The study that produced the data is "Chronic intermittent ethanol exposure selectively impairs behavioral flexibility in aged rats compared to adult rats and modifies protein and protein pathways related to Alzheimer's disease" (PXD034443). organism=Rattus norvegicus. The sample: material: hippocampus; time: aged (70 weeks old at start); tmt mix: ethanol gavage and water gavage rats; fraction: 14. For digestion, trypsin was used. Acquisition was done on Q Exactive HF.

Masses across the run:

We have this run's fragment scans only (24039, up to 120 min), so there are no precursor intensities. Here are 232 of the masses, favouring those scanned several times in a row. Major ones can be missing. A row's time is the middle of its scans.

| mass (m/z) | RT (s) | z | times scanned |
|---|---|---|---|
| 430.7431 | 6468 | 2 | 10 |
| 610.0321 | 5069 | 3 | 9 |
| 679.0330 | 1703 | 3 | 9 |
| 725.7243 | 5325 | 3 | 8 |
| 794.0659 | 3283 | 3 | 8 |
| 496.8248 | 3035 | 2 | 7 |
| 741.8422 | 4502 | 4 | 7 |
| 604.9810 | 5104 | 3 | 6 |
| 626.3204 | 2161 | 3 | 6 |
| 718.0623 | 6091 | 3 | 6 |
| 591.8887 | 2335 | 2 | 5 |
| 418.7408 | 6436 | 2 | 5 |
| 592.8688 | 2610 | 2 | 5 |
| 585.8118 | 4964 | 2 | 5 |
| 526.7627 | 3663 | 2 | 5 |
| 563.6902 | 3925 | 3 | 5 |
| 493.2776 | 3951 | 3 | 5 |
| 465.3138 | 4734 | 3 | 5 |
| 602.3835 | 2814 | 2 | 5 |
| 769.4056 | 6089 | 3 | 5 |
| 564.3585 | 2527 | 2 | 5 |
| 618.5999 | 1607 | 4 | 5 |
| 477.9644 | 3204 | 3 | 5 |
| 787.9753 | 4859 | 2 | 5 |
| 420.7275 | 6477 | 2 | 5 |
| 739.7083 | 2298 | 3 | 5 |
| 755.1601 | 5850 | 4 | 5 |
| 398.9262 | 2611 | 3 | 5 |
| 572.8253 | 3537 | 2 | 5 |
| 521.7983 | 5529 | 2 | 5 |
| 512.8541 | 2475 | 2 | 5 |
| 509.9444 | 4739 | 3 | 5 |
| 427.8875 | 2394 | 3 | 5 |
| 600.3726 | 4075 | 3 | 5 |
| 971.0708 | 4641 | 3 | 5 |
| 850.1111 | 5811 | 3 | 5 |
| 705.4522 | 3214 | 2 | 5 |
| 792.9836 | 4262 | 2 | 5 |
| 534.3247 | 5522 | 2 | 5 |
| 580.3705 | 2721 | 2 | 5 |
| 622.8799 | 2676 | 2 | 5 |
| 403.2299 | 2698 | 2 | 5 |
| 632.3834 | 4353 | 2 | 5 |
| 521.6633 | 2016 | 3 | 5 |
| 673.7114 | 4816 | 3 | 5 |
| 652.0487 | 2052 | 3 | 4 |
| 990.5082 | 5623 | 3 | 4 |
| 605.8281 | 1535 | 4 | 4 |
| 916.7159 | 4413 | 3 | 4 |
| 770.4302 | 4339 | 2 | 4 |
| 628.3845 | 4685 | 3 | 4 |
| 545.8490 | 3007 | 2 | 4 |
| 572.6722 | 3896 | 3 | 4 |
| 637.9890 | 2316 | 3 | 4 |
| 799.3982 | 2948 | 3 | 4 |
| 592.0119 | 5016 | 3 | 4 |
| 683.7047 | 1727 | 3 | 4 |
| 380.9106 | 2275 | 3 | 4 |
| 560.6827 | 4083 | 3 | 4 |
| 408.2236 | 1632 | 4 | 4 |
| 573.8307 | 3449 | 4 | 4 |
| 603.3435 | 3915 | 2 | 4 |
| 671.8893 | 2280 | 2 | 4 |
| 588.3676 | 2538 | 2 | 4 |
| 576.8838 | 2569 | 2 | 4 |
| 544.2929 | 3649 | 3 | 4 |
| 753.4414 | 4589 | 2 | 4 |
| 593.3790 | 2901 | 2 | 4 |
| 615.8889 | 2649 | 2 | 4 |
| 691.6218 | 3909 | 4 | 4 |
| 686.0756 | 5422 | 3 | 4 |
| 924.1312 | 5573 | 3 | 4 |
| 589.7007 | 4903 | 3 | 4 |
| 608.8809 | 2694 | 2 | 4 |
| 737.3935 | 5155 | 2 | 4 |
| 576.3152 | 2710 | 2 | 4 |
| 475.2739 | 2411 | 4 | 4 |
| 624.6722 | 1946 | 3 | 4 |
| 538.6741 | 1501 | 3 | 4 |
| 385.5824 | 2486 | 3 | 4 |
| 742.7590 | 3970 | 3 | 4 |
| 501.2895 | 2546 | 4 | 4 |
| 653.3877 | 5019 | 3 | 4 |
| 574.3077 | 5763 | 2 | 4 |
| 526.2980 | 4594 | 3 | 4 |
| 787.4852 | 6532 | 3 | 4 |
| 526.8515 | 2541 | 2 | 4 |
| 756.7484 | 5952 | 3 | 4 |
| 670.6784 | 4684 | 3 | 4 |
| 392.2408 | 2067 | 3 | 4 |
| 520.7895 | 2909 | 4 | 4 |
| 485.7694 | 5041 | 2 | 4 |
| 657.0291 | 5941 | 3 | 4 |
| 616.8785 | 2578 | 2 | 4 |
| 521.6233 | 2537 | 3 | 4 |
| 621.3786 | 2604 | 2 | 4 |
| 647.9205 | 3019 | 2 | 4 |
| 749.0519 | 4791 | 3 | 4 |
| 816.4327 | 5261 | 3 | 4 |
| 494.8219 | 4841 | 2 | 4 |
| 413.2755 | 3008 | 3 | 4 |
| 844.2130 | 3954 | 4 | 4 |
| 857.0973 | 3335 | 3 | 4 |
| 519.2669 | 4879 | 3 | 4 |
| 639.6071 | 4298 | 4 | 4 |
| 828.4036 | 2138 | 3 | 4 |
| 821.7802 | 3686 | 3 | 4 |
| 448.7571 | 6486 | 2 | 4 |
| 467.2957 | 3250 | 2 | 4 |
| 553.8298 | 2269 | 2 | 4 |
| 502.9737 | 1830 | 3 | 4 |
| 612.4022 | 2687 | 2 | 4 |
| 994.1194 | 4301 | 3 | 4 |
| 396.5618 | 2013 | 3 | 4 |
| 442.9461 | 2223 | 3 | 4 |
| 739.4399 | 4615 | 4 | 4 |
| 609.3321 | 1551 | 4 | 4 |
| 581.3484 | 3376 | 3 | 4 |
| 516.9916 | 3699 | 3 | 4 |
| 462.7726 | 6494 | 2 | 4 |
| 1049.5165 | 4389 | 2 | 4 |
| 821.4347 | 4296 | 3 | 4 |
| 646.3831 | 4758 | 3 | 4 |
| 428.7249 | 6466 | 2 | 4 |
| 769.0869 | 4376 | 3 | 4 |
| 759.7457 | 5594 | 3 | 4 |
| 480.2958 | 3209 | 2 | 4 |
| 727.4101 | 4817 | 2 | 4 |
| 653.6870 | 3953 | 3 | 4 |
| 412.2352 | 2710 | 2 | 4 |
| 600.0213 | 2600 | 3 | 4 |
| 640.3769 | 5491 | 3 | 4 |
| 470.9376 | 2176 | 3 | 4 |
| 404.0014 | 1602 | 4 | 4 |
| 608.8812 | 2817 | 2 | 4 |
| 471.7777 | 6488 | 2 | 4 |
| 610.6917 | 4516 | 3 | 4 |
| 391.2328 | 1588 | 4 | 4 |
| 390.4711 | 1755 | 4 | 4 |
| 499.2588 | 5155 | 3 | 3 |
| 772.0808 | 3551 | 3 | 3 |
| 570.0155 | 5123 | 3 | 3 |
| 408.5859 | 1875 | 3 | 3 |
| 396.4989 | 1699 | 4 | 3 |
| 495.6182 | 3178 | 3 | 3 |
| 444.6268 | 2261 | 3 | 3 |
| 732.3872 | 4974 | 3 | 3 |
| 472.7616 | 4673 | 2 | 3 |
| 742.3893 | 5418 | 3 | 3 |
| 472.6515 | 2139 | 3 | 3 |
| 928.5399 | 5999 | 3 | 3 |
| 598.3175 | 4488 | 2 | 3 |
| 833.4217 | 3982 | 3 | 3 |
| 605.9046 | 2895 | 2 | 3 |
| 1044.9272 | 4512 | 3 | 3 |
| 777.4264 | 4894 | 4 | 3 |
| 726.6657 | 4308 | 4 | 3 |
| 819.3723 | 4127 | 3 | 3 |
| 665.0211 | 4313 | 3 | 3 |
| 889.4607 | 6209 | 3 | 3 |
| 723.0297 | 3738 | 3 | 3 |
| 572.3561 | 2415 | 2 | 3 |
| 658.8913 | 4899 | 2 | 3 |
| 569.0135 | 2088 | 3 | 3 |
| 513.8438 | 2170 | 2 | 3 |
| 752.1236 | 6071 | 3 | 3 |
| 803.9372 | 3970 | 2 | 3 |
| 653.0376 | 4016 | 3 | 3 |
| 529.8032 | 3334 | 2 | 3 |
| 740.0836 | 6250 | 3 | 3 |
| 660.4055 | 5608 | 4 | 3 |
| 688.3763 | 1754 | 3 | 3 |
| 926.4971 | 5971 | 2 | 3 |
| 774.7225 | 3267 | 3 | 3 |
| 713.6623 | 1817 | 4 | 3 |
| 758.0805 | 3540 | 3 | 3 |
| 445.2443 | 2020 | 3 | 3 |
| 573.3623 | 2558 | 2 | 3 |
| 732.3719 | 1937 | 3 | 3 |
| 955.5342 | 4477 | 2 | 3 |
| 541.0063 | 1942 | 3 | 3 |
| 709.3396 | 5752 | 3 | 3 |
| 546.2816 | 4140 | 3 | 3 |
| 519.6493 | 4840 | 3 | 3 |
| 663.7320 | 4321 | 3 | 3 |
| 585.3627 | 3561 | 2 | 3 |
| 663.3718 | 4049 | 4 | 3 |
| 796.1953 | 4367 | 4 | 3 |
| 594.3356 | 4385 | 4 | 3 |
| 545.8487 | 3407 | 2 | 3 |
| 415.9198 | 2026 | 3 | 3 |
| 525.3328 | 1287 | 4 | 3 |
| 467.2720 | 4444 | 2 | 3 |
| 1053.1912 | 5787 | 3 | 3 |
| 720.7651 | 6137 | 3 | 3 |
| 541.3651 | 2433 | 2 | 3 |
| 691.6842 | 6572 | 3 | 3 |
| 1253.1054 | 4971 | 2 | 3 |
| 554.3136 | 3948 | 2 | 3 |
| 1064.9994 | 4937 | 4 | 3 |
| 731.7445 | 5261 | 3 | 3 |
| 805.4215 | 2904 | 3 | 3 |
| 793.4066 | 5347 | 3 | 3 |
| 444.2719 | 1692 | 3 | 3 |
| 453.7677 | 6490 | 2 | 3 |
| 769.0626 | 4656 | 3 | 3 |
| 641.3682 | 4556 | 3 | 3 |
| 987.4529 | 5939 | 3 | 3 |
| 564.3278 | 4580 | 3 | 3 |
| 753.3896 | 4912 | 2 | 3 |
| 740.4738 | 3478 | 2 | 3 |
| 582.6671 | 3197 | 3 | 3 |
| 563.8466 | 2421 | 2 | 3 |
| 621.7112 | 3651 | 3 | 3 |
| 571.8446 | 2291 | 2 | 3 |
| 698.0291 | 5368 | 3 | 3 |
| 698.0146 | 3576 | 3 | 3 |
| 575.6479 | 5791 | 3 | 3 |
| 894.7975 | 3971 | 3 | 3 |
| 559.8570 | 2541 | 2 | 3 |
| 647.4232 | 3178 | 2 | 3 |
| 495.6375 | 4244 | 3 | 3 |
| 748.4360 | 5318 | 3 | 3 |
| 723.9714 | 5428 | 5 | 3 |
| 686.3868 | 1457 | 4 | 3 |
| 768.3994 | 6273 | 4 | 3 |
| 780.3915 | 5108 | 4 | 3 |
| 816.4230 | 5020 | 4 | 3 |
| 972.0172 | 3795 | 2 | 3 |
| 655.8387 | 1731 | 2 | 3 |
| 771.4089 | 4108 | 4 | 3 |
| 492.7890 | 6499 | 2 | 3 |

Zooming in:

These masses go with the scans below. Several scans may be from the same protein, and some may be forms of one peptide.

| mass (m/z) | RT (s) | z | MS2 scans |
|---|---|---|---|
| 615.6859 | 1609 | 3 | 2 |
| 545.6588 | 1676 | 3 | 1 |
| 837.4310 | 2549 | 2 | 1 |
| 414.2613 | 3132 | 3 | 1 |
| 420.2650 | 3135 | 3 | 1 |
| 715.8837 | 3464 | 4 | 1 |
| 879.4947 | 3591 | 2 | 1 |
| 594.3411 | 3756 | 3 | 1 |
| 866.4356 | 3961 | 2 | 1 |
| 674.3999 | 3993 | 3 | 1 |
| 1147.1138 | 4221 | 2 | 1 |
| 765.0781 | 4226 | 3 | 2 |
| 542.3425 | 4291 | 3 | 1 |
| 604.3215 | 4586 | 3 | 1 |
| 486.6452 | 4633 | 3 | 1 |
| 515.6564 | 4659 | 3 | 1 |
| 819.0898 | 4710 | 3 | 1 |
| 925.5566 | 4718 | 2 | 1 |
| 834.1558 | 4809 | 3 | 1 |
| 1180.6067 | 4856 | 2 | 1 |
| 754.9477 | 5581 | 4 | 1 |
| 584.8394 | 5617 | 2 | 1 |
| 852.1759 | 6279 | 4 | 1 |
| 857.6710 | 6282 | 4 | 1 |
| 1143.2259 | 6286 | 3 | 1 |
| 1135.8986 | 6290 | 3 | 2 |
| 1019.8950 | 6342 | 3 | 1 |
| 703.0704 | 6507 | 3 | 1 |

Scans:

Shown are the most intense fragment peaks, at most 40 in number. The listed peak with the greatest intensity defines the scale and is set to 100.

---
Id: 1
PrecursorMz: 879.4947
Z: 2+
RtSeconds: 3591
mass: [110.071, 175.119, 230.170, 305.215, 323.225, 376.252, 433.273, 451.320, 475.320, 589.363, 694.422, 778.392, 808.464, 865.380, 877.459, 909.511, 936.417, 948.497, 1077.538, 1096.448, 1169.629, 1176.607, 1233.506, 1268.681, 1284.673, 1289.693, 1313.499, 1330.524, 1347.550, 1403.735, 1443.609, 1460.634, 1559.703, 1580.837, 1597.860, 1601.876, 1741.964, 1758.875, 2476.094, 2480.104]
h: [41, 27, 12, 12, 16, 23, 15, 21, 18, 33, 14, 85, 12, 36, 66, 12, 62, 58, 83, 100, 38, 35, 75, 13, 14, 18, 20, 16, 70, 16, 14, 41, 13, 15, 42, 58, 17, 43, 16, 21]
Assignments: 451.320 y1 +K(+304.21) | 694.422 y3 +GW | 808.464 y4 +N | 909.511 y5 +T | 1169.629 y7 +PY | 376.252 b1 +(+304.21)-A | 475.320 b2 +V | 589.363 b3 +N | 305.215 whole tag
ID: (+304.21)-AVNPYTNGWK(+304.21) (good, 90%)

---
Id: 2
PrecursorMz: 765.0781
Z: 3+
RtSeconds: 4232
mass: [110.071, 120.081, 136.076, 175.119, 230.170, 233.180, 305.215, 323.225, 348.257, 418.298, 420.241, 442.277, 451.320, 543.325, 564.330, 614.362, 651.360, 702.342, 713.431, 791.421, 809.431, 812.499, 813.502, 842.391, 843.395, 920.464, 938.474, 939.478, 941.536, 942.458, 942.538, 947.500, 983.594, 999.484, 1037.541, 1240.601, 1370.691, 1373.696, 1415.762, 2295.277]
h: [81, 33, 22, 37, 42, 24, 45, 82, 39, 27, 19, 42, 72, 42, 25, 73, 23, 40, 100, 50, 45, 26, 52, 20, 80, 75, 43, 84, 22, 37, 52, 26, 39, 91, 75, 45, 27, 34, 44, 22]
Assignments: 175.119 y1 +R | 442.277 y4 +PVA | 543.325 y5 +T | 614.362 y6 +A | 713.431 y7 +V | 812.499 y8 +V | 941.536 y9 +E | 564.330 b3 +(+304.21)-AST | 651.360 b4 +S | 809.431 b6 +GT | 938.474 b7 +E | 1037.541 b8 +V | 791.421 b6-H2O | 920.464 b7-H2O | 348.257 a1 | 305.215 whole tag
ID: (+304.21)-ASTSGTEVSDLEVVATPVAR (firm, 99%)

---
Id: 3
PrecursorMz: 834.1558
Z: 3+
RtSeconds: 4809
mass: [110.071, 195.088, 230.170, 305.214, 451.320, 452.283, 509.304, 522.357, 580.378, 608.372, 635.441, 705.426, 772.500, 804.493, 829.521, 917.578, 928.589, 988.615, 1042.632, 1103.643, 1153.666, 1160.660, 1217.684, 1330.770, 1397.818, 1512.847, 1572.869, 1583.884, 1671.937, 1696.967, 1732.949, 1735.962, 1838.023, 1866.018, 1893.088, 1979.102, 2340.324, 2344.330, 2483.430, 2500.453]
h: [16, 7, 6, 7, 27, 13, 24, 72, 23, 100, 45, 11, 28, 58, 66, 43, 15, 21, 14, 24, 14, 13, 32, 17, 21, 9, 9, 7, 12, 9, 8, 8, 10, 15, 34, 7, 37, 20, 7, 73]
Assignments: 451.320 y1 +K(+304.21) | 522.357 y2 +A | 635.441 y3 +I | 772.500 y4 +H | 829.521 y5 +G | 928.589 y6 +V | 1042.632 y7 +N | 1397.818 y11 | 1512.847 y12 +D | 1583.884 y13 +A | 1696.967 y14 +I | 1893.088 y16 +PV | 452.283 b1 +(+304.21)-F | 509.304 b2 +G | 608.372 b3 +V | 705.426 b4 +P | 804.493 b5 +V | 917.578 b6 +I | 988.615 b7 +A | 1103.643 b8 +D | 1160.660 b9 +G | 1217.684 b10 +G | 1330.770 b11 +I | 1572.869 b13 +QN | 1671.937 b14 +V | 1866.018 b16 +GH | 1979.102 b17 +I | 1153.666 y8-NH3 | 580.378 a3 | 1838.023 a16 | 2500.453 parent | 195.088 internal GH | 110.071 imm. H | 305.214 whole tag
ID: (+304.21)-FGVPVIADGGIQNVGHIAK(+304.21) (firm, 99%)

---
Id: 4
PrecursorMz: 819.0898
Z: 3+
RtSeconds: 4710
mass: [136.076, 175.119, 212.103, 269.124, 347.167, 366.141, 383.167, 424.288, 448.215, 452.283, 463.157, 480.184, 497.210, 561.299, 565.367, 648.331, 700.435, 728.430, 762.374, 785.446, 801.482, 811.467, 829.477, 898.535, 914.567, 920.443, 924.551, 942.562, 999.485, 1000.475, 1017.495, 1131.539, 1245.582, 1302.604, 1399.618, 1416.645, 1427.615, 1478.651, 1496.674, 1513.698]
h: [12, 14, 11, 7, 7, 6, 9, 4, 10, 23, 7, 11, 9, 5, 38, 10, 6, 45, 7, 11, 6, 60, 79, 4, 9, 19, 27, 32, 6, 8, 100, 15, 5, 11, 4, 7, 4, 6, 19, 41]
Assignments: 175.119 y1 +R | 347.167 y3 +GD | 448.215 y4 +T | 561.299 y5 +L | 648.331 y6 +S | 762.374 y7 +N | 920.443 y9 +TG | 1017.495 y10 +P | 1131.539 y11 +N | 1245.582 y12 +N | 1302.604 y13 +G | 1416.645 y14 +N | 1513.698 y15 +P | 452.283 b1 +(+304.21)-F | 565.367 b2 +L | 728.430 b3 +Y | 829.477 b4 +T | 942.562 b5 +I | 999.485 y10-H2O | 1000.475 y10-NH3 | 1399.618 y14-NH3 | 1496.674 y15-NH3 | 811.467 b4-H2O | 924.551 b5-H2O | 424.288 a1 | 700.435 a3 | 801.482 a4 | 914.567 a5 | 212.103 internal PN | 269.124 internal PNG | 383.167 internal PNGN | 497.210 internal PNGNN | 136.076 imm. Y
ID: (+304.21)-FLYTIPNGNNPTGNSLTGDR (firm, 99%)

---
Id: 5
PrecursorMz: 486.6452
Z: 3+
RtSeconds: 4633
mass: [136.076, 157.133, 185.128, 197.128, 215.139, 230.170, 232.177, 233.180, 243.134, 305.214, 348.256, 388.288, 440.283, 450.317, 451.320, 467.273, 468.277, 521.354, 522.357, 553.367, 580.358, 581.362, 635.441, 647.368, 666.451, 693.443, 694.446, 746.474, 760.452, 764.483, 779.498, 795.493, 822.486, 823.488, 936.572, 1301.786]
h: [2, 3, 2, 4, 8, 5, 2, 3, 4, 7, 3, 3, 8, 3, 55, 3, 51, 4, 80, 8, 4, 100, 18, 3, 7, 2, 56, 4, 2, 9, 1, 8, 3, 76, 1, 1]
Assignments: 451.320 y1 +K(+304.21) | 522.357 y2 +A | 635.441 y3 +I | 764.483 y4 +E | 468.277 b1 +(+304.21)-Y | 581.362 b2 +L | 694.446 b3 +I | 823.488 b4 +E | 936.572 b5 +I | 746.474 y4-H2O | 440.283 a1 | 553.367 a2 | 666.451 a3 | 795.493 a4 | 157.133 internal IA-CO | 185.128 internal IA | 215.139 internal IE-CO | 243.134 internal IE | 136.076 imm. Y | 305.214 whole tag
ID: (+304.21)-YLIEIAK(+304.21) (firm, 99%)

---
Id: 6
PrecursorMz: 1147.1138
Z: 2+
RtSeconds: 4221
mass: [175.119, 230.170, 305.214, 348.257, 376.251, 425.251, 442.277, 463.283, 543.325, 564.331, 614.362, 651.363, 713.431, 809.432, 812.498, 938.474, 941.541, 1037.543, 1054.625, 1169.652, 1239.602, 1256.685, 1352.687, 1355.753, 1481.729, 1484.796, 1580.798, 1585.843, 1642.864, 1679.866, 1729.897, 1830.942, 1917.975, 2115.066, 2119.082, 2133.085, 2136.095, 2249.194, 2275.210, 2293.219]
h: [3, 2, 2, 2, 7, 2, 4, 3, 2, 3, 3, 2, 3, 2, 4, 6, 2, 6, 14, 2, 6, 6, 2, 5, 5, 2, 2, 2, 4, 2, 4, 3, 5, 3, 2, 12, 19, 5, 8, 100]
The same neutral mass as scan 2, at another charge and at about the same time. Shared peaks include scan 2's b8, y1, y4, y5, y6, y7, y8 and y9.
Assignments: 175.119 y1 +R | 442.277 y4 +PVA | 543.325 y5 +T | 614.362 y6 +A | 713.431 y7 +V | 812.498 y8 +V | 941.541 y9 +E | 1054.625 y10 +L | 1169.652 y11 +D | 1256.685 y12 +S | 1355.753 y13 +V | 1484.796 y14 +E | 1585.843 y15 +T | 1642.864 y16 +G | 1729.897 y17 +S | 1830.942 y18 +T | 1917.975 y19 +S | 376.251 b1 +(+304.21)-A | 463.283 b2 +S | 564.331 b3 +T | 651.363 b4 +S | 809.432 b6 +GT | 938.474 b7 +E | 1037.543 b8 +V | 1239.602 b10 +SD | 1352.687 b11 +L | 1481.729 b12 +E | 1580.798 b13 +V | 1679.866 b14 +V | 425.251 y4-NH3 | 348.257 a1 | 2293.219 parent | 305.214 whole tag
ID: (+304.21)-ASTSGTEVSDLEVVATPVAR (firm, 99%)

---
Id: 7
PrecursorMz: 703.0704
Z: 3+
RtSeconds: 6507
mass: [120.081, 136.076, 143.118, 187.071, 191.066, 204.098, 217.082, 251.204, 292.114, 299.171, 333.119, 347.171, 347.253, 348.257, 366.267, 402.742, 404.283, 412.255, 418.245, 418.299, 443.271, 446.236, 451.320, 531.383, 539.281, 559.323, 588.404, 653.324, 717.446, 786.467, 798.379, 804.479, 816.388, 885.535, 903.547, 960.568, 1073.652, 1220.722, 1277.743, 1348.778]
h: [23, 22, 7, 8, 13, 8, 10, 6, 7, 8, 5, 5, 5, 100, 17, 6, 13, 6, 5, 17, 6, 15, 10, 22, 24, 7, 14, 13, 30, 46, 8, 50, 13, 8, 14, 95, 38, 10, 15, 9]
Assignments: 191.066 y2 +DG | 292.114 y3 +T | 418.299 b1 +(+304.21)-L | 531.383 b2 +L | 588.404 b3 +G | 717.446 b4 +E | 804.479 b5 +S | 903.547 b6 +V | 960.568 b7 +G | 1073.652 b8 +I | 1220.722 b9 +F | 1277.743 b10 +G | 1348.778 b11 +A | 786.467 b5-H2O | 885.535 b6-H2O | 187.071 internal GE | 217.082 internal ES | 299.171 internal GAAV | 347.171 internal FGAA | 120.081 imm. F
ID: (+304.21)-LLGESVGIFGAAVILATDG (firm, 99%)

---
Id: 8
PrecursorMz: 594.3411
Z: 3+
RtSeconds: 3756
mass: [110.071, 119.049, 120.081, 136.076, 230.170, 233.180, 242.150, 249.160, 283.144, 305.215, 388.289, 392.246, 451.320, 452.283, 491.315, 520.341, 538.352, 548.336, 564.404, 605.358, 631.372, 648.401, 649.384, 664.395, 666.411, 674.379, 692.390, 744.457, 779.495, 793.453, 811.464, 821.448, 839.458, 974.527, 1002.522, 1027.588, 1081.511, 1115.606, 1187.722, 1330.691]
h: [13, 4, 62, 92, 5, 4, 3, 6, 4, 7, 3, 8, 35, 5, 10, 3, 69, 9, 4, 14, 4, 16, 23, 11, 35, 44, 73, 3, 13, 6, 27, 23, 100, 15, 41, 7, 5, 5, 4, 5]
Assignments: 451.320 y1 +K(+304.21) | 538.352 y2 +S | 666.411 y3 +Q | 779.495 y4 +L | 392.246 b1 +(+304.21)-S | 491.315 b2 +V | 548.336 b3 +G | 605.358 b4 +G | 692.390 b5 +S | 839.458 b6 +F | 1002.522 b7 +Y | 1115.606 b8 +L | 1330.691 b10 +QS | 648.401 y3-H2O | 649.384 y3-NH3 | 674.379 b5-H2O | 821.448 b6-H2O | 520.341 a3 | 664.395 a5 | 811.464 a6 | 974.527 a7 | 242.150 internal LQ | 120.081 imm. F | 136.076 imm. Y | 305.215 whole tag
ID: (+304.21)-SVGGSFYLQSK(+304.21) (firm, 99%)

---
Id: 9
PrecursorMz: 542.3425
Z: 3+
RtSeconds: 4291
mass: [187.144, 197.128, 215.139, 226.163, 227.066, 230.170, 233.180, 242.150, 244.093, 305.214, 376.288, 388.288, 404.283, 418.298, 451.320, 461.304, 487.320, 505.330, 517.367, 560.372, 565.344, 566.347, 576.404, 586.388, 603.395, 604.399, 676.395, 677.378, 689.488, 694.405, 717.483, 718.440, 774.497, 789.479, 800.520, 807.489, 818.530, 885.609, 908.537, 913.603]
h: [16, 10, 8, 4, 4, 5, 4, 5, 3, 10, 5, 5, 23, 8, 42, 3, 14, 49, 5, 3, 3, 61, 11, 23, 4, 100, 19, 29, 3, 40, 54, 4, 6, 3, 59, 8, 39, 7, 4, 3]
Assignments: 451.320 y1 +K(+304.21) | 226.163 y1++ | 566.347 y2 +D | 694.405 y3 +Q | 807.489 y4 +L | 908.537 y5 +T | 404.283 b1 +(+304.21)-V | 505.330 b2 +T | 604.399 b3 +V | 717.483 b4 +L | 818.530 b5 +T | 676.395 y3-H2O | 677.378 y3-NH3 | 789.479 y4-H2O | 487.320 b2-H2O | 586.388 b3-H2O | 800.520 b5-H2O | 913.603 b6-H2O | 376.288 a1 | 576.404 a3 | 689.488 a4 | 187.144 internal LT-CO | 197.128 internal LT-H2O | 215.139 internal LT | 242.150 internal LQ | 244.093 internal QD | 305.214 whole tag
ID: (+304.21)-VTVLTLQDK(+304.21) (firm, 99%)

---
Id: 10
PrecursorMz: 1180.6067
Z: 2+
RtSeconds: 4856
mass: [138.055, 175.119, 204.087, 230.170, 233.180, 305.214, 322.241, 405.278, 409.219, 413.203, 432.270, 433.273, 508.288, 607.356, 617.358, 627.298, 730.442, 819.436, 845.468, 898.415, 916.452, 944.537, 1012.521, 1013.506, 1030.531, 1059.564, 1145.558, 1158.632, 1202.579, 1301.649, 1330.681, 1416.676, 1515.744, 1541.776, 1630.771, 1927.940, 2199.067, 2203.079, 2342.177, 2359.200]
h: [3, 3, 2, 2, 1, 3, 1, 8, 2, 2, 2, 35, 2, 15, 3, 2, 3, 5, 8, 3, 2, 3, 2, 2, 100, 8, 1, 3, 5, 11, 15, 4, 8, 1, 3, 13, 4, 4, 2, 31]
Assignments: 175.119 y1 +R | 409.219 y3 +SF | 508.288 y4 +V | 607.356 y5 +V | 819.436 y7 +PD | 1030.531 y9 +PN | 1145.558 y10 +D | 1202.579 y11 +G | 1301.649 y12 +V | 1416.676 y13 +D | 1515.744 y14 +V | 1630.771 y15 +D | 1927.940 y18 +PSL | 433.273 b1 +(+304.21)-Q | 617.358 b3 +PS | 730.442 b4 +L | 845.468 b5 +D | 944.537 b6 +V | 1059.564 b7 +D | 1158.632 b8 +V | 1330.681 b10 +GD | 1541.776 b12 +PN | 916.452 y8-NH3 | 1012.521 y9-H2O | 1013.506 y9-NH3 | 405.278 a1 | 413.203 internal PSLD | 627.298 internal PSLDVD | 305.214 whole tag
ID: (+304.21)-QPSLDVDVGDPNPDVVSFR (firm, 99%)

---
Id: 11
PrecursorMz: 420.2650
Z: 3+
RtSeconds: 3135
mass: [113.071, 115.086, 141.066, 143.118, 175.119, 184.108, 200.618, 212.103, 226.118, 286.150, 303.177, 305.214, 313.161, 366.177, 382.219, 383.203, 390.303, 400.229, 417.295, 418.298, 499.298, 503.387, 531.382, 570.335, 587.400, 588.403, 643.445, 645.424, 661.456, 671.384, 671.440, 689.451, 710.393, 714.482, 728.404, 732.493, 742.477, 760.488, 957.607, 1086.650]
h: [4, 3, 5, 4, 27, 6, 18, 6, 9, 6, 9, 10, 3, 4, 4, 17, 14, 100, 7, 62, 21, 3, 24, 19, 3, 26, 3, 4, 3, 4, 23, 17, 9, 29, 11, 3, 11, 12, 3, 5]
Assignments: 175.119 y1 +R | 303.177 y2 +Q | 400.229 y3 +P | 200.618 y3++ | 499.298 y4 +V | 570.335 y5 +A | 671.384 y6 +T | 728.404 y7 +G | 418.298 b1 +(+304.21)-L | 531.382 b2 +I | 588.403 b3 +G | 689.451 b4 +T | 760.488 b5 +A | 286.150 y2-NH3 | 382.219 y3-H2O | 383.203 y3-NH3 | 710.393 y7-H2O | 671.440 b4-H2O | 742.477 b5-H2O | 390.303 a1 | 503.387 a2 | 661.456 a4 | 732.493 a5 | 226.118 internal PQ | 305.214 whole tag
ID: (+304.21)-LIGTAVPQR (firm, 99%)

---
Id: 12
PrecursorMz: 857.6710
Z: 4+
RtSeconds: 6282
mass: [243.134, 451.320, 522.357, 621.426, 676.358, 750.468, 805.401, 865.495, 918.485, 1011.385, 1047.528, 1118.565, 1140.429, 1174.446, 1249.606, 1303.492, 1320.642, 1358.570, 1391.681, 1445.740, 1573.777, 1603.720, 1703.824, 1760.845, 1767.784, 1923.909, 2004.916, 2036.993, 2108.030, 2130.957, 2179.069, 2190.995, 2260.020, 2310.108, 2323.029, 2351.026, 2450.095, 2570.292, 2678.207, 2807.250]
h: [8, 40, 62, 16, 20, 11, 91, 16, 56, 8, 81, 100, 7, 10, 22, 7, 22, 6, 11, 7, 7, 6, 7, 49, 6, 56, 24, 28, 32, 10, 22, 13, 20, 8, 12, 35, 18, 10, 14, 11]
Assignments: 451.320 y1 +K(+304.21) | 522.357 y2 +A | 621.426 y3 +V | 750.468 y4 +E | 865.495 y5 +D | 1703.824 y11 | 1760.845 y12 +G | 1923.909 y13 +Y | 2036.993 y14 +I | 2108.030 y15 +A | 2179.069 y16 +A | 2310.108 y17 +M | 676.358 b3 +(+304.21)-QNE | 805.401 b4 +E | 918.485 b5 +I | 1047.528 b6 +E | 1118.565 b7 +A | 1249.606 b8 +M | 1320.642 b9 +A | 1391.681 b10 +A | 2004.916 b15 | 2190.995 b16 +W | 2351.026 b17 +C(+57.02) | 2450.095 b18 +V | 2678.207 b20 +ID | 2807.250 b21 +E | 2323.029 a17 | 243.134 internal EI
ID: (+304.21)-QNEEIEAMAAIYGEEWC(+57.02)VIDEVAK(+304.21) plus a sodium ion in place of a proton (+21.982 Da), site not determined (good, 90%)

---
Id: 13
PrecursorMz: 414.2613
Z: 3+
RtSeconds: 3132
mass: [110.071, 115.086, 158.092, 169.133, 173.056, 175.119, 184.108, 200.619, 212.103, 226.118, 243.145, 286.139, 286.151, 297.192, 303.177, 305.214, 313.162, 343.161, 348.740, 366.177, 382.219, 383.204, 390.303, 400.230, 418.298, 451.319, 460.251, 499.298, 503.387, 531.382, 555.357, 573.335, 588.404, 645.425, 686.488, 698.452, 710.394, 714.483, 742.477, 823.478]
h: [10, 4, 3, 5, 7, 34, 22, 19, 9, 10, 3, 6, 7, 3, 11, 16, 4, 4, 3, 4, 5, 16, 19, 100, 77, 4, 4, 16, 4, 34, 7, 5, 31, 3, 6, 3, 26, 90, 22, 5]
Compared with scan 11, this peptide measures about 18.01 Da lighter. Shared peaks include scan 11's b1, b2, b3, y1, y2, y3, y3++ and y4. Shifted by that mass: that scan's b5 to 742.477, y7 to 710.394.
Assignments: 175.119 y1 +R | 303.177 y2 +Q | 400.230 y3 +P | 200.619 y3++ | 499.298 y4 +V | 710.394 y7 +GT(-18.01)A | 823.478 y8 +I | 418.298 b1 +(+304.21)-L | 531.382 b2 +I | 588.404 b3 +G | 742.477 b5 +T(-18.01)A | 158.092 y1-NH3 | 286.151 y2-NH3 | 382.219 y3-H2O | 383.204 y3-NH3 | 390.303 a1 | 503.387 a2 | 714.483 a5 | 212.103 internal GT(-18.01)A | 226.118 internal PQ | 305.214 whole tag
ID: (+304.21)-LIGT(-18.01)AVPQR (good, 90%)

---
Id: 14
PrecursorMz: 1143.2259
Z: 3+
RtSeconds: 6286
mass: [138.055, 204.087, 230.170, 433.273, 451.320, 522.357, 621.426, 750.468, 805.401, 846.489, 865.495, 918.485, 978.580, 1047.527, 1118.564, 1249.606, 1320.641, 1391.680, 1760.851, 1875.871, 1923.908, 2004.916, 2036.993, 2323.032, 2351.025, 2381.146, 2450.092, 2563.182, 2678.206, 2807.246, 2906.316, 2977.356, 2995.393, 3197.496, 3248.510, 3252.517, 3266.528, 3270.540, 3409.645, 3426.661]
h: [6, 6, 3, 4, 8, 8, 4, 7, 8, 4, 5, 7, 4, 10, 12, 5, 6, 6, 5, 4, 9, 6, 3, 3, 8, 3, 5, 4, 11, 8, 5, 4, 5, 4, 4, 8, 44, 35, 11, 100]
Same neutral mass as scan 12, in a different charge state and at about the same time. Recurring here: scan 12's y1, y2, y3, y4, y5, y12, y13 and y14.
Assignments: 451.320 y1 +K(+304.21) | 522.357 y2 +A | 621.426 y3 +V | 750.468 y4 +E | 865.495 y5 +D | 978.580 y6 +I | 1760.851 y12 | 1923.908 y13 +Y | 2036.993 y14 +I | 2381.146 y18 | 2995.393 y23 | 433.273 b1 +(+304.21)-Q | 805.401 b4 +NEE | 918.485 b5 +I | 1047.527 b6 +E | 1118.564 b7 +A | 1249.606 b8 +M | 1320.641 b9 +A | 1391.680 b10 +A | 1875.871 b14 | 2004.916 b15 +E | 2351.025 b17 +WC(+57.02) | 2450.092 b18 +V | 2563.182 b19 +I | 2678.206 b20 +D | 2807.246 b21 +E | 2906.316 b22 +V | 2977.356 b23 +A | 2323.032 a17
ID: (+304.21)-QNEEIEAMAAIYGEEWC(+57.02)VIDEVAK(+304.21) and a sodium ion in place of a proton (+21.982 Da), position not fixed by the fragments (good, 90%)

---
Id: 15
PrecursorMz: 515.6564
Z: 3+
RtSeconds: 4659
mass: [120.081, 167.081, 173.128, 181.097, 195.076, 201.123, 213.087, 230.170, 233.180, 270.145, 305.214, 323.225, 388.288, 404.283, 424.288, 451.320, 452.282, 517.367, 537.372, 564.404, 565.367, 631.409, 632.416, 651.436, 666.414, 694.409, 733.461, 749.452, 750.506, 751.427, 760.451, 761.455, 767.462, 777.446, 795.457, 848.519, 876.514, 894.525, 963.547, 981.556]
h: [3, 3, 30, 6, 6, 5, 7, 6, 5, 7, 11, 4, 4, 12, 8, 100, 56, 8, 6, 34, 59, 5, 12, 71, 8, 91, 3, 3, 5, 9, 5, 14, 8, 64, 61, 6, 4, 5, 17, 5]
Assignments: 451.320 y1 +K(+304.21) | 564.404 y2 +L | 651.436 y3 +S | 750.506 y4 +V | 452.282 b1 +(+304.21)-F | 565.367 b2 +I | 694.409 b3 +E | 795.457 b4 +T | 894.525 b5 +V | 981.556 b6 +S | 777.446 b4-H2O | 876.514 b5-H2O | 963.547 b6-H2O | 424.288 a1 | 537.372 a2 | 666.414 a3 | 767.462 a4 | 173.128 internal TV-CO | 201.123 internal TV | 120.081 imm. F | 305.214 whole tag
ID: (+304.21)-FIETVSLK(+304.21) (firm, 99%)

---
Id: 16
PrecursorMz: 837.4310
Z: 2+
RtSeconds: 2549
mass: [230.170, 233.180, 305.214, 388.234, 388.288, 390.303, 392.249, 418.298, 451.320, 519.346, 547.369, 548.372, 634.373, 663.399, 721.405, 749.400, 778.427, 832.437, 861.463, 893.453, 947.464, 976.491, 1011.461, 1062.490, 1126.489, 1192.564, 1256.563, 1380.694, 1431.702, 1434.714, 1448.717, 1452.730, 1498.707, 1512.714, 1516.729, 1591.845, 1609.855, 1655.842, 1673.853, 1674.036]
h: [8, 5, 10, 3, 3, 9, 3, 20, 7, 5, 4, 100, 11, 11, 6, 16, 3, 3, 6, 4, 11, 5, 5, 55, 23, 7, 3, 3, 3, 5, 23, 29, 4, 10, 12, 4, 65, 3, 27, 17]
Assignments: 451.320 y1 +K(+304.21) | 548.372 y2 +P | 663.399 y3 +D | 778.427 y4 +D | 1256.563 y8 | 418.298 b1 +(+304.21)-I | 519.346 b2 +T | 634.373 b3 +D | 749.400 b4 +D | 1011.461 b6 +M(+15.99)D | 1126.489 b7 +D | 861.463 y5-CH4SO | 976.491 y6-CH4SO | 1192.564 y8-CH4SO | 832.437 b5-CH4SO | 947.464 b6-CH4SO | 1062.490 b7-CH4SO | 390.303 a1 | 721.405 a4 | 1673.853 parent | 305.214 whole tag
ID: (+304.21)-ITDDM(+15.99)DDPK(+304.21) (firm, 99%)

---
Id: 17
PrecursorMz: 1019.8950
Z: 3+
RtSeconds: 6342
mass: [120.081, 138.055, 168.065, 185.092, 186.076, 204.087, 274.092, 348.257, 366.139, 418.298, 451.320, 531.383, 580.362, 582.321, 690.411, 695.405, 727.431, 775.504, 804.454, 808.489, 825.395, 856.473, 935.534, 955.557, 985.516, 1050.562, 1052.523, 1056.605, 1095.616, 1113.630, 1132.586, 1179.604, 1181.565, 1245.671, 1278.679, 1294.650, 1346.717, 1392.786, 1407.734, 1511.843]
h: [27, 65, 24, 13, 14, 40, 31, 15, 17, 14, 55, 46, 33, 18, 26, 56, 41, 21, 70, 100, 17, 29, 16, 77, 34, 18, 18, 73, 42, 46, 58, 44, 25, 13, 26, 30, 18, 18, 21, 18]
Assignments: 451.320 y1 +K(+304.21) | 580.362 y2 +E | 727.431 y3 +F | 856.473 y4 +E | 985.516 y5 +E | 1132.586 y6 +F | 1245.671 y7 +L | 1346.717 y8 +T | 582.321 b2 +(+304.21)-NY | 695.405 b3 +I | 808.489 b4 +I | 955.557 b5 +F | 1056.605 b6 +T | 1113.630 b7 +G | 1511.843 b11 | 1095.616 b7-H2O | 1392.786 b10-H2O | 185.092 internal PS | 120.081 imm. F
ID: (+304.21)-NYIIFTGPSITSLTLFEEFEK(+304.21) (firm, 99%)

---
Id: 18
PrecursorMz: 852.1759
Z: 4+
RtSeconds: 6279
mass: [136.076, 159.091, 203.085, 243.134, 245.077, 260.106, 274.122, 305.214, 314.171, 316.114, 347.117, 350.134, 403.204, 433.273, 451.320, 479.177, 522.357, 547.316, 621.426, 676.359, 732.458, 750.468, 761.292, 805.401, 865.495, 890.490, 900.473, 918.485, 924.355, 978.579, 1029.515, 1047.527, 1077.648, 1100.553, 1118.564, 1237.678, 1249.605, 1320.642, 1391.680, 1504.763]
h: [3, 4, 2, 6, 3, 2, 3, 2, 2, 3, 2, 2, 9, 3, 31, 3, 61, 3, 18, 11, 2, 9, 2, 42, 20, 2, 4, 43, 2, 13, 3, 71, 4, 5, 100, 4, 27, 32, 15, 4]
Relative to scan 12, the neutral mass is about 21.98 Da lighter. Recurring here: that scan's b8, b9, b10, y1, y2, y3, y4 and y5.
Assignments: 451.320 y1 +K(+304.21) | 522.357 y2 +A | 621.426 y3 +V | 750.468 y4 +E | 865.495 y5 +D | 978.579 y6 +I | 1077.648 y7 +V | 1237.678 y8 +C(+57.02) | 433.273 b1 +(+304.21)-Q | 547.316 b2 +N | 676.359 b3 +E | 805.401 b4 +E | 918.485 b5 +I | 1047.527 b6 +E | 1118.564 b7 +A | 1249.605 b8 +M | 1320.642 b9 +A | 1391.680 b10 +A | 1504.763 b11 +I | 732.458 y4-H2O | 900.473 b5-H2O | 1029.515 b6-H2O | 1100.553 b7-H2O | 890.490 a5 | 203.085 internal AM | 243.134 internal EI | 245.077 internal DE | 260.106 internal C(+57.02)V | 274.122 internal AMA | 314.171 internal IEA | 316.114 internal GEE | 347.117 internal WC(+57.02) | 350.134 internal YGE | 479.177 internal YGEE | 136.076 imm. Y | 159.091 imm. W | 305.214 whole tag
ID: (+304.21)-QNEEIEAMAAIYGEEWC(+57.02)VIDEVAK(+304.21) (firm, 99%)

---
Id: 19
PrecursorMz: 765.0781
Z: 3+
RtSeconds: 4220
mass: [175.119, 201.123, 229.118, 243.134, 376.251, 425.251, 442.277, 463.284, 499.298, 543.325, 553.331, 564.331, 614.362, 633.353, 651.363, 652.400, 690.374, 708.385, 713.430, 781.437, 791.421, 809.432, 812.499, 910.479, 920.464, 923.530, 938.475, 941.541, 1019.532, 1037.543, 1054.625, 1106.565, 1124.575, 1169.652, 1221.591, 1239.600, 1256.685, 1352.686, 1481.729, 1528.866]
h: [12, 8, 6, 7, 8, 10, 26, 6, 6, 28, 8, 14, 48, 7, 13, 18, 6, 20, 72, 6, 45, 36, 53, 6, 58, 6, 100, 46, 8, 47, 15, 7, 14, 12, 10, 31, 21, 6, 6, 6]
Same precursor as scan 2 and at about the same time. Recurring here: that scan's b8, y1, y4, y5, y6, y7, y8 and y9.
Assignments: 175.119 y1 +R | 442.277 y4 +PVA | 543.325 y5 +T | 614.362 y6 +A | 713.430 y7 +V | 812.499 y8 +V | 941.541 y9 +E | 1054.625 y10 +L | 1169.652 y11 +D | 1256.685 y12 +S | 376.251 b1 +(+304.21)-A | 463.284 b2 +S | 564.331 b3 +T | 651.363 b4 +S | 708.385 b5 +G | 809.432 b6 +T | 938.475 b7 +E | 1037.543 b8 +V | 1124.575 b9 +S | 1239.600 b10 +D | 1352.686 b11 +L | 1481.729 b12 +E | 425.251 y4-NH3 | 923.530 y9-H2O | 633.353 b4-H2O | 690.374 b5-H2O | 791.421 b6-H2O | 920.464 b7-H2O | 1019.532 b8-H2O | 1106.565 b9-H2O | 1221.591 b10-H2O | 781.437 a6 | 910.479 a7 | 201.123 internal EV-CO | 229.118 internal EV | 243.134 internal LE
ID: (+304.21)-ASTSGTEVSDLEVVATPVAR (firm, 99%)

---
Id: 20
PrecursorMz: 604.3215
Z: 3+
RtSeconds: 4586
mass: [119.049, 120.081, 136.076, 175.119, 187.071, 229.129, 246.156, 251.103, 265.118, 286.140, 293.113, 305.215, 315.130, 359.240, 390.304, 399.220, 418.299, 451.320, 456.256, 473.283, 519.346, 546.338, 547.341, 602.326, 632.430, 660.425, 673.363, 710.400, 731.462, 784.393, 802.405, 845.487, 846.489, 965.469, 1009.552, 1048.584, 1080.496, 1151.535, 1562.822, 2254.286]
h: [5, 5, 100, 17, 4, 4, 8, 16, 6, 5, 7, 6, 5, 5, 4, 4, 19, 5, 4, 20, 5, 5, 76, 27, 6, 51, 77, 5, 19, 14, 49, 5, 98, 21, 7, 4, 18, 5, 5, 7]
Assignments: 175.119 y1 +R | 246.156 y2 +A | 359.240 y3 +L | 473.283 y4 +N | 602.326 y5 +E | 673.363 y6 +A | 802.405 y7 +E | 965.469 y8 +Y | 1080.496 y9 +D | 1151.535 y10 +A | 418.299 b1 +(+304.21)-L | 547.341 b2 +E | 660.425 b3 +L | 731.462 b4 +A | 846.489 b5 +D | 1009.552 b6 +Y | 229.129 y2-NH3 | 456.256 y4-NH3 | 784.393 y7-H2O | 390.304 a1 | 519.346 a2 | 632.430 a3 | 187.071 internal AD | 265.118 internal YE-CO | 293.113 internal YE | 315.130 internal AEN | 136.076 imm. Y | 305.215 whole tag
ID: (+304.21)-LELADYEAENLAR (firm, 99%)

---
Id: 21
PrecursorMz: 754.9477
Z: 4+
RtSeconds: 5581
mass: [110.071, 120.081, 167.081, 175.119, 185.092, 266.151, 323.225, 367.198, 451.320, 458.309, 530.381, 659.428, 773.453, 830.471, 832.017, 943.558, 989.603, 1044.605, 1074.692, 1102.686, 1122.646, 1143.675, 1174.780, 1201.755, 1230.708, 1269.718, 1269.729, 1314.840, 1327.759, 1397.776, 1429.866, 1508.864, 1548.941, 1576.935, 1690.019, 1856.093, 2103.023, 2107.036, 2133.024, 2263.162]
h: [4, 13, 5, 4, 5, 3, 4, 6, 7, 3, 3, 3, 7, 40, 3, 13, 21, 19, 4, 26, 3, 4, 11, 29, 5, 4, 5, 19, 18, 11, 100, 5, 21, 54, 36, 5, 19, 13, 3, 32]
Assignments: 175.119 y1 +R | 458.309 y4 +LVA | 773.453 y7 +DTV | 830.471 y8 +G | 943.558 y9 +L | 1044.605 y10 +T | 1143.675 y11 +V | 1230.708 y12 +S | 1327.759 y13 +P | 989.603 b3 +(+304.21)-DK(+304.21)H | 1102.686 b4 +L | 1201.755 b5 +V | 1314.840 b6 +I | 1429.866 b7 +D | 1576.935 b8 +F | 1690.019 b9 +L | 1856.093 b11-H2O | 1074.692 a4 | 1548.941 a8 | 167.081 internal PS-H2O | 185.092 internal PS | 110.071 imm. H | 120.081 imm. F
ID: (+304.21)-DK(+304.21)HLVIDFLPSVTLGDTVLVAR (firm, 99%)

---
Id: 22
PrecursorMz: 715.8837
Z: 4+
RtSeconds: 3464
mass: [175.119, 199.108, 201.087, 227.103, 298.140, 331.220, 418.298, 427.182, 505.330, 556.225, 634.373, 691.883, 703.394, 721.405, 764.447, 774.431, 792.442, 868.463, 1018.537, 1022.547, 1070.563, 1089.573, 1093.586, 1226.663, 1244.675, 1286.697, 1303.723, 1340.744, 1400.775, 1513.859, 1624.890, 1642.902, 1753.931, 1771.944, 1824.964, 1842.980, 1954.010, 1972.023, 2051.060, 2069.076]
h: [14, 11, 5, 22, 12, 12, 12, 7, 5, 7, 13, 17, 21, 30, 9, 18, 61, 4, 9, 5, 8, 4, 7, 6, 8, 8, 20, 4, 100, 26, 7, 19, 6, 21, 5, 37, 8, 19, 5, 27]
Assignments: 175.119 y1 +R | 331.220 y2 +R | 1022.547 y9 | 1093.586 y10 +A | 1303.723 y12 +PI | 1400.775 y13 +P | 1513.859 y14 +L | 1642.902 y15 +E | 1771.944 y16 +E | 1842.980 y17 +A | 1972.023 y18 +E | 2069.076 y19 +P | 1070.563 y20++ +A | 418.298 b1 +(+304.21)-I | 505.330 b2 +S | 634.373 b3 +E | 721.405 b4 +S | 792.442 b5 +A | 1018.537 b7 +PE | 1089.573 b8 +A | 868.463 y8-NH3 | 1286.697 y12-NH3 | 691.883 y13-H2O++ | 1624.890 y15-H2O | 1753.931 y16-H2O | 1824.964 y17-H2O | 1954.010 y18-H2O | 2051.060 y19-H2O | 703.394 b4-H2O | 774.431 b5-H2O | 764.447 a5 | 199.108 internal PE-CO | 201.087 internal EA | 227.103 internal PE | 298.140 internal APE | 427.182 internal PEAE | 556.225 internal PEAEE
ID: (+304.21)-ISESAPEAEELPPIAHGAPITDRR (firm, 99%)

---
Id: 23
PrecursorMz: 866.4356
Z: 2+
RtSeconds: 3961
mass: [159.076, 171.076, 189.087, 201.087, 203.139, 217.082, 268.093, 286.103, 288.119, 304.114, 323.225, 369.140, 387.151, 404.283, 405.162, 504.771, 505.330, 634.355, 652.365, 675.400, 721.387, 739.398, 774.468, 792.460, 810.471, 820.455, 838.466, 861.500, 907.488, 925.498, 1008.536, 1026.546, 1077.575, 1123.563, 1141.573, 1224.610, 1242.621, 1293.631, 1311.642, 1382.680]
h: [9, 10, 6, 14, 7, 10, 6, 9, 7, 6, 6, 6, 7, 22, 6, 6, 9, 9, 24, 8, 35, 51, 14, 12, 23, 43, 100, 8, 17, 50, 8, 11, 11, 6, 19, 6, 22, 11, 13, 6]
Assignments: 203.139 y2 +AL | 404.283 b1 +(+304.21)-V | 505.330 b2 +T | 652.365 b3 +M(+15.99) | 739.398 b4 +S | 838.466 b5 +V | 925.498 b6 +S | 1026.546 b7 +T | 1141.573 b8 +D | 1242.621 b9 +T | 634.355 b3-H2O | 675.400 b4-CH4SO | 721.387 b4-H2O | 774.468 b5-CH4SO | 820.455 b5-H2O | 861.500 b6-CH4SO | 907.488 b6-H2O | 1008.536 b7-H2O | 1077.575 b8-CH4SO | 1123.563 b8-H2O | 1224.610 b9-H2O | 1311.642 b10-H2O | 1382.680 b11-H2O | 810.471 a5 | 159.076 internal SA | 171.076 internal ST-H2O | 189.087 internal ST | 201.087 internal AE | 217.082 internal TD | 286.103 internal STD-H2O | 288.119 internal SAE | 304.114 internal STD | 405.162 internal STDT
ID: (+304.21)-VTM(+15.99)SVSTDTSAEAL (firm, 99%)

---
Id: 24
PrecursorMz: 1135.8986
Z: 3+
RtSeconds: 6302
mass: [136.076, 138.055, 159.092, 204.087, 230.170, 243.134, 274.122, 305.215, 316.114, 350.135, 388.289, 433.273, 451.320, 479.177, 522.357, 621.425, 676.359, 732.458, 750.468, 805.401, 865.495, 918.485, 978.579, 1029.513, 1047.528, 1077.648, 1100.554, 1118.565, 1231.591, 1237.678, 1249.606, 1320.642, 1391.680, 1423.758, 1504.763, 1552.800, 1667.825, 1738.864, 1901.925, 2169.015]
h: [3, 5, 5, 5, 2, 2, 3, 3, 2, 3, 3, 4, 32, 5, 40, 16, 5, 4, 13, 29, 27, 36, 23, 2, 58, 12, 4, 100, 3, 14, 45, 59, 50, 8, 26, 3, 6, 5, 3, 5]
Same neutral mass as scan 18, in a different charge state and at about the same time. Shared peaks include that scan's y1, y2, y3, y4, y5, y6, y7 and y8.
Assignments: 451.320 y1 +K(+304.21) | 522.357 y2 +A | 621.425 y3 +V | 750.468 y4 +E | 865.495 y5 +D | 978.579 y6 +I | 1077.648 y7 +V | 1237.678 y8 +C(+57.02) | 1423.758 y9 +W | 1552.800 y10 +E | 1738.864 y12 +GE | 1901.925 y13 +Y | 433.273 b1 +(+304.21)-Q | 676.359 b3 +NE | 805.401 b4 +E | 918.485 b5 +I | 1047.528 b6 +E | 1118.565 b7 +A | 1249.606 b8 +M | 1320.642 b9 +A | 1391.680 b10 +A | 1504.763 b11 +I | 1667.825 b12 +Y | 2169.015 b16 | 732.458 y4-H2O | 1029.513 b6-H2O | 1100.554 b7-H2O | 1231.591 b8-H2O | 243.134 internal EI | 274.122 internal AMA | 316.114 internal GEE | 350.135 internal YGE | 479.177 internal YGEE | 136.076 imm. Y | 159.092 imm. W | 305.215 whole tag
ID: (+304.21)-QNEEIEAMAAIYGEEWC(+57.02)VIDEVAK(+304.21) (firm, 99%)

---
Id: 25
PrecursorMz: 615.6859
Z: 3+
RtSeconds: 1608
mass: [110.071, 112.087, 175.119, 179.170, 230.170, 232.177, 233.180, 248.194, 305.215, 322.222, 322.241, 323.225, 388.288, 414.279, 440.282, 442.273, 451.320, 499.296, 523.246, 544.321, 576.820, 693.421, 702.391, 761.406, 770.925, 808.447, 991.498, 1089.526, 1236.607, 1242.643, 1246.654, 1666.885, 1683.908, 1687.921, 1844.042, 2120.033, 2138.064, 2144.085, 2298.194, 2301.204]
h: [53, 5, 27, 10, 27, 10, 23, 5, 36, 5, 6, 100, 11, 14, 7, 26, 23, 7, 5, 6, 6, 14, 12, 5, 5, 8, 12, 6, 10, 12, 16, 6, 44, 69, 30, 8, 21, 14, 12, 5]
Assignments: none made
ID: unidentified

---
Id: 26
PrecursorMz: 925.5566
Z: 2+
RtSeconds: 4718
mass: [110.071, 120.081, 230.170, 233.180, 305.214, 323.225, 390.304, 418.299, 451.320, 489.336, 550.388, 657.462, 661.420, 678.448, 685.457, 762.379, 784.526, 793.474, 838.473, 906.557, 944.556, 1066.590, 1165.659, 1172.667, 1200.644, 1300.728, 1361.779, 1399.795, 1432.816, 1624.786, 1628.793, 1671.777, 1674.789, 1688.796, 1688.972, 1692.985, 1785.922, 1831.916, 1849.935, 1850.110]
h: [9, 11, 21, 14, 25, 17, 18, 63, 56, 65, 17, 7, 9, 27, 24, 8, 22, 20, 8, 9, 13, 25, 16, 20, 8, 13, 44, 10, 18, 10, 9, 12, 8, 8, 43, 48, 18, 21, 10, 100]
Assignments: 451.320 y1 +K(+304.21) | 550.388 y2 +V | 678.448 y3 +Q | 793.474 y4 +D | 906.557 y5 +I | 1066.590 y6 +C(+57.02) | 1165.659 y7 +V | 1361.779 y9 +PV | 1432.816 y10 +A | 418.299 b1 +(+304.21)-L | 489.336 b2 +A | 685.457 b4 +PV | 784.526 b5 +V | 944.556 b6 +C(+57.02) | 1172.667 b8 +ID | 1300.728 b9 +Q | 1399.795 b10 +V | 661.420 y3-NH3 | 390.304 a1 | 657.462 a4 | 1850.110 parent | 305.214 whole tag
ID: (+304.21)-LAPVVC(+57.02)IDQVK(+304.21) (firm, 99%)

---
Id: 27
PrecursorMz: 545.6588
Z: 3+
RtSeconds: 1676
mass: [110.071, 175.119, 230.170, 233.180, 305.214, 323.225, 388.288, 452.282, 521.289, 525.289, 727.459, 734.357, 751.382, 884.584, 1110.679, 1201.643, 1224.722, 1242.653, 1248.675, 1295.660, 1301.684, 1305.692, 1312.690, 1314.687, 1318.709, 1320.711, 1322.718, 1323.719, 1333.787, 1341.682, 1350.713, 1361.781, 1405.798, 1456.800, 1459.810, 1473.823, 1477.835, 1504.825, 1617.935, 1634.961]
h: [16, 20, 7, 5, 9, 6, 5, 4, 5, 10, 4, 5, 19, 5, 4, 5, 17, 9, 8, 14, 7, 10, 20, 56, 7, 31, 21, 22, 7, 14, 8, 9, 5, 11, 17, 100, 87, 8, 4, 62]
Assignments: 175.119 y1 +R | 525.289 y4 +NHV | 751.382 y6 +PE | 452.282 b1 +(+304.21)-F | 884.584 b2 +K(+304.21) | 1110.679 b4 +PE | 1224.722 b5 +N | 1361.781 b6 +H | 734.357 y6-NH3 | 1333.787 a6 | 1634.961 parent | 110.071 imm. H | 305.214 whole tag
ID: (+304.21)-FK(+304.21)PENHVR (firm, 99%)

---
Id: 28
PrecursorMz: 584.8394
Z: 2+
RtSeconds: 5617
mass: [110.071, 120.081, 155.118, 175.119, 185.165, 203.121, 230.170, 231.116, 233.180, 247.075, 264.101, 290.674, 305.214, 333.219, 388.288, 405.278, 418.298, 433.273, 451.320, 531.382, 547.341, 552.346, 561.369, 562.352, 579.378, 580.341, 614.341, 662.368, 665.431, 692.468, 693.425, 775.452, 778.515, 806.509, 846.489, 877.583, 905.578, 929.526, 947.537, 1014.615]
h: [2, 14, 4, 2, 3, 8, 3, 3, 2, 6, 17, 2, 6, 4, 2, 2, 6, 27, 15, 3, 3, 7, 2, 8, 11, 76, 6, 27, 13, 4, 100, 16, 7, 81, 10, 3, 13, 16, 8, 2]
Assignments: 264.101 y2 +MN | 433.273 b1 +(+304.21)-Q | 580.341 b2 +F | 693.425 b3 +I | 806.509 b4 +L | 905.578 b5 +V | 247.075 y2-NH3 | 405.278 a1 | 552.346 a2 | 665.431 a3 | 778.515 a4 | 877.583 a5 | 203.121 internal VM-CO | 231.116 internal VM | 120.081 imm. F | 305.214 whole tag
ID: (+304.21)-QFILVMN (good, 95%)

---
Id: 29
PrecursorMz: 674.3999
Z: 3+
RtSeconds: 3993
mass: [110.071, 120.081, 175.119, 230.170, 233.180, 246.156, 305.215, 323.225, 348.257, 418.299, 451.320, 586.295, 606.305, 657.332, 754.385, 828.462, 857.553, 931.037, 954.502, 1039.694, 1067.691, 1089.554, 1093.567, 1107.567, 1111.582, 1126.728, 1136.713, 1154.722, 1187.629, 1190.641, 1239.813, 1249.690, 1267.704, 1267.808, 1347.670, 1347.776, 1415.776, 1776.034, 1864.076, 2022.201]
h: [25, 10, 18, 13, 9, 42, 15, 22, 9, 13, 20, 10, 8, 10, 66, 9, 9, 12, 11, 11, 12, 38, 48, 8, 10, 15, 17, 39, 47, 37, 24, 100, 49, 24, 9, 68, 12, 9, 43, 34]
Assignments: 175.119 y1 +R | 246.156 y2 +A | 586.295 y6 | 657.332 y7 +A | 754.385 y8 +P | 954.502 y10 +SL | 857.553 b5 | 1067.691 b7 +PL | 1154.722 b8 +S | 1267.808 b9 +L | 1776.034 b15 | 1136.713 b8-H2O | 1039.694 a7 | 1126.728 a8 | 1239.813 a9 | 305.215 whole tag
ID: (+304.21)-RVPLSPLSLPAGPADAR (firm, 99%)

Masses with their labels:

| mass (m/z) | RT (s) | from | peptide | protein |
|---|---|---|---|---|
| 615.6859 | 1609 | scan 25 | unknown | - |
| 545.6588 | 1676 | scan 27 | (+304.21)-FK(+304.21)PENHVR | Prrc2c |
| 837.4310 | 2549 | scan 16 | (+304.21)-ITDDM(+15.99)DDPK(+304.21) | Impact |
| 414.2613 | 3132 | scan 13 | (+304.21)-LIGT(-18.01)AVPQR | Mapre3 |
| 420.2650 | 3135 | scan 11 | (+304.21)-LIGTAVPQR | Mapre3 |
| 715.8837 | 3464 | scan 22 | (+304.21)-ISESAPEAEELPPIAHGAPITDRR | Impact |
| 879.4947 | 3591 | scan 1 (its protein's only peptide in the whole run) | (+304.21)-AVNPYTNGWK(+304.21) | Rbfox1 (rests on one peptide) |
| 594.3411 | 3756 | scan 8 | (+304.21)-SVGGSFYLQSK(+304.21) | Pam16 |
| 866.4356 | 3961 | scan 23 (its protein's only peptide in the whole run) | (+304.21)-VTM(+15.99)SVSTDTSAEAL | Cnr1 (rests on one peptide) |
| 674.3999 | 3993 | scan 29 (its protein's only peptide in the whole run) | (+304.21)-RVPLSPLSLPAGPADAR | Crtc2 (rests on one peptide) |
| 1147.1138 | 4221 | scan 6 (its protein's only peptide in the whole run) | (+304.21)-ASTSGTEVSDLEVVATPVAR | Mrps30 (rests on one peptide) |
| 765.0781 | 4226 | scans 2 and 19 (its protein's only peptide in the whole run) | (+304.21)-ASTSGTEVSDLEVVATPVAR | Mrps30 (rests on one peptide) |
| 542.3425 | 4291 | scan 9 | (+304.21)-VTVLTLQDK(+304.21) | Uba2 |
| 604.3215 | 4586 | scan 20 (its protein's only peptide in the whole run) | (+304.21)-LELADYEAENLAR | RCG20857 (A6JDP6) (rests on one peptide) |
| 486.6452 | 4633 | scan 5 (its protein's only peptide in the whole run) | (+304.21)-YLIEIAK(+304.21) | Ist1 (rests on one peptide) |
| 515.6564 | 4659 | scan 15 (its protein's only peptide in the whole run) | (+304.21)-FIETVSLK(+304.21) | Tmem47 (rests on one peptide) |
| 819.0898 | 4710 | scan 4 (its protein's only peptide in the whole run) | (+304.21)-FLYTIPNGNNPTGNSLTGDR | Aadat (rests on one peptide) |
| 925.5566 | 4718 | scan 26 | (+304.21)-LAPVVC(+57.02)IDQVK(+304.21) | Impact |
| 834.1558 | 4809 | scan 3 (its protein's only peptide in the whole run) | (+304.21)-FGVPVIADGGIQNVGHIAK(+304.21) | Impdh2 (rests on one peptide) |
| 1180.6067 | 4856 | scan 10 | (+304.21)-QPSLDVDVGDPNPDVVSFR | Pde1b |
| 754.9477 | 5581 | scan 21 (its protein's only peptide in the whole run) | (+304.21)-DK(+304.21)HLVIDFLPSVTLGDTVLVAR | Mief1 (rests on one peptide) |
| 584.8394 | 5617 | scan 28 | (+304.21)-QFILVMN | Uba2 |
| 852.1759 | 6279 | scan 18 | (+304.21)-QNEEIEAMAAIYGEEWC(+57.02)VIDEVAK(+304.21) | Impact |
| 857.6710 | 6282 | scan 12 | (+304.21)-QNEEIEAMAAIYGEEWC(+57.02)VIDEVAK(+304.21) and a sodium ion in place of a proton (+21.982 Da), position not fixed by the fragments | Impact |
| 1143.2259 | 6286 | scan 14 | (+304.21)-QNEEIEAMAAIYGEEWC(+57.02)VIDEVAK(+304.21), carrying a sodium ion in place of a proton (+21.982 Da) at an undetermined site | Impact |
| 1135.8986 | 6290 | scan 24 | (+304.21)-QNEEIEAMAAIYGEEWC(+57.02)VIDEVAK(+304.21) | Impact |
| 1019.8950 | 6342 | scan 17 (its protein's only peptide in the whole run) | (+304.21)-NYIIFTGPSITSLTLFEEFEK(+304.21) | Pgbd5 (rests on one peptide) |
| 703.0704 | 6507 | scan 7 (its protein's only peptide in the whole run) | (+304.21)-LLGESVGIFGAAVILATDG | Tmem101 (rests on one peptide) |

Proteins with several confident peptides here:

- Scans 9 and 28: 2 peptides of SUMO-activating enzyme subunit 2 (Uba2, B1WC32). These scans cover residues 108-114 and 458-466 of its 639 residues.
- Scans 12, 14, 16, 18, 22, 24 and 26: 4 peptides of Protein IMPACT (Impact, Q5GFD9). These scans cover residues 12-35, 41-49, 158-181 and 188-198 of its 317 residues.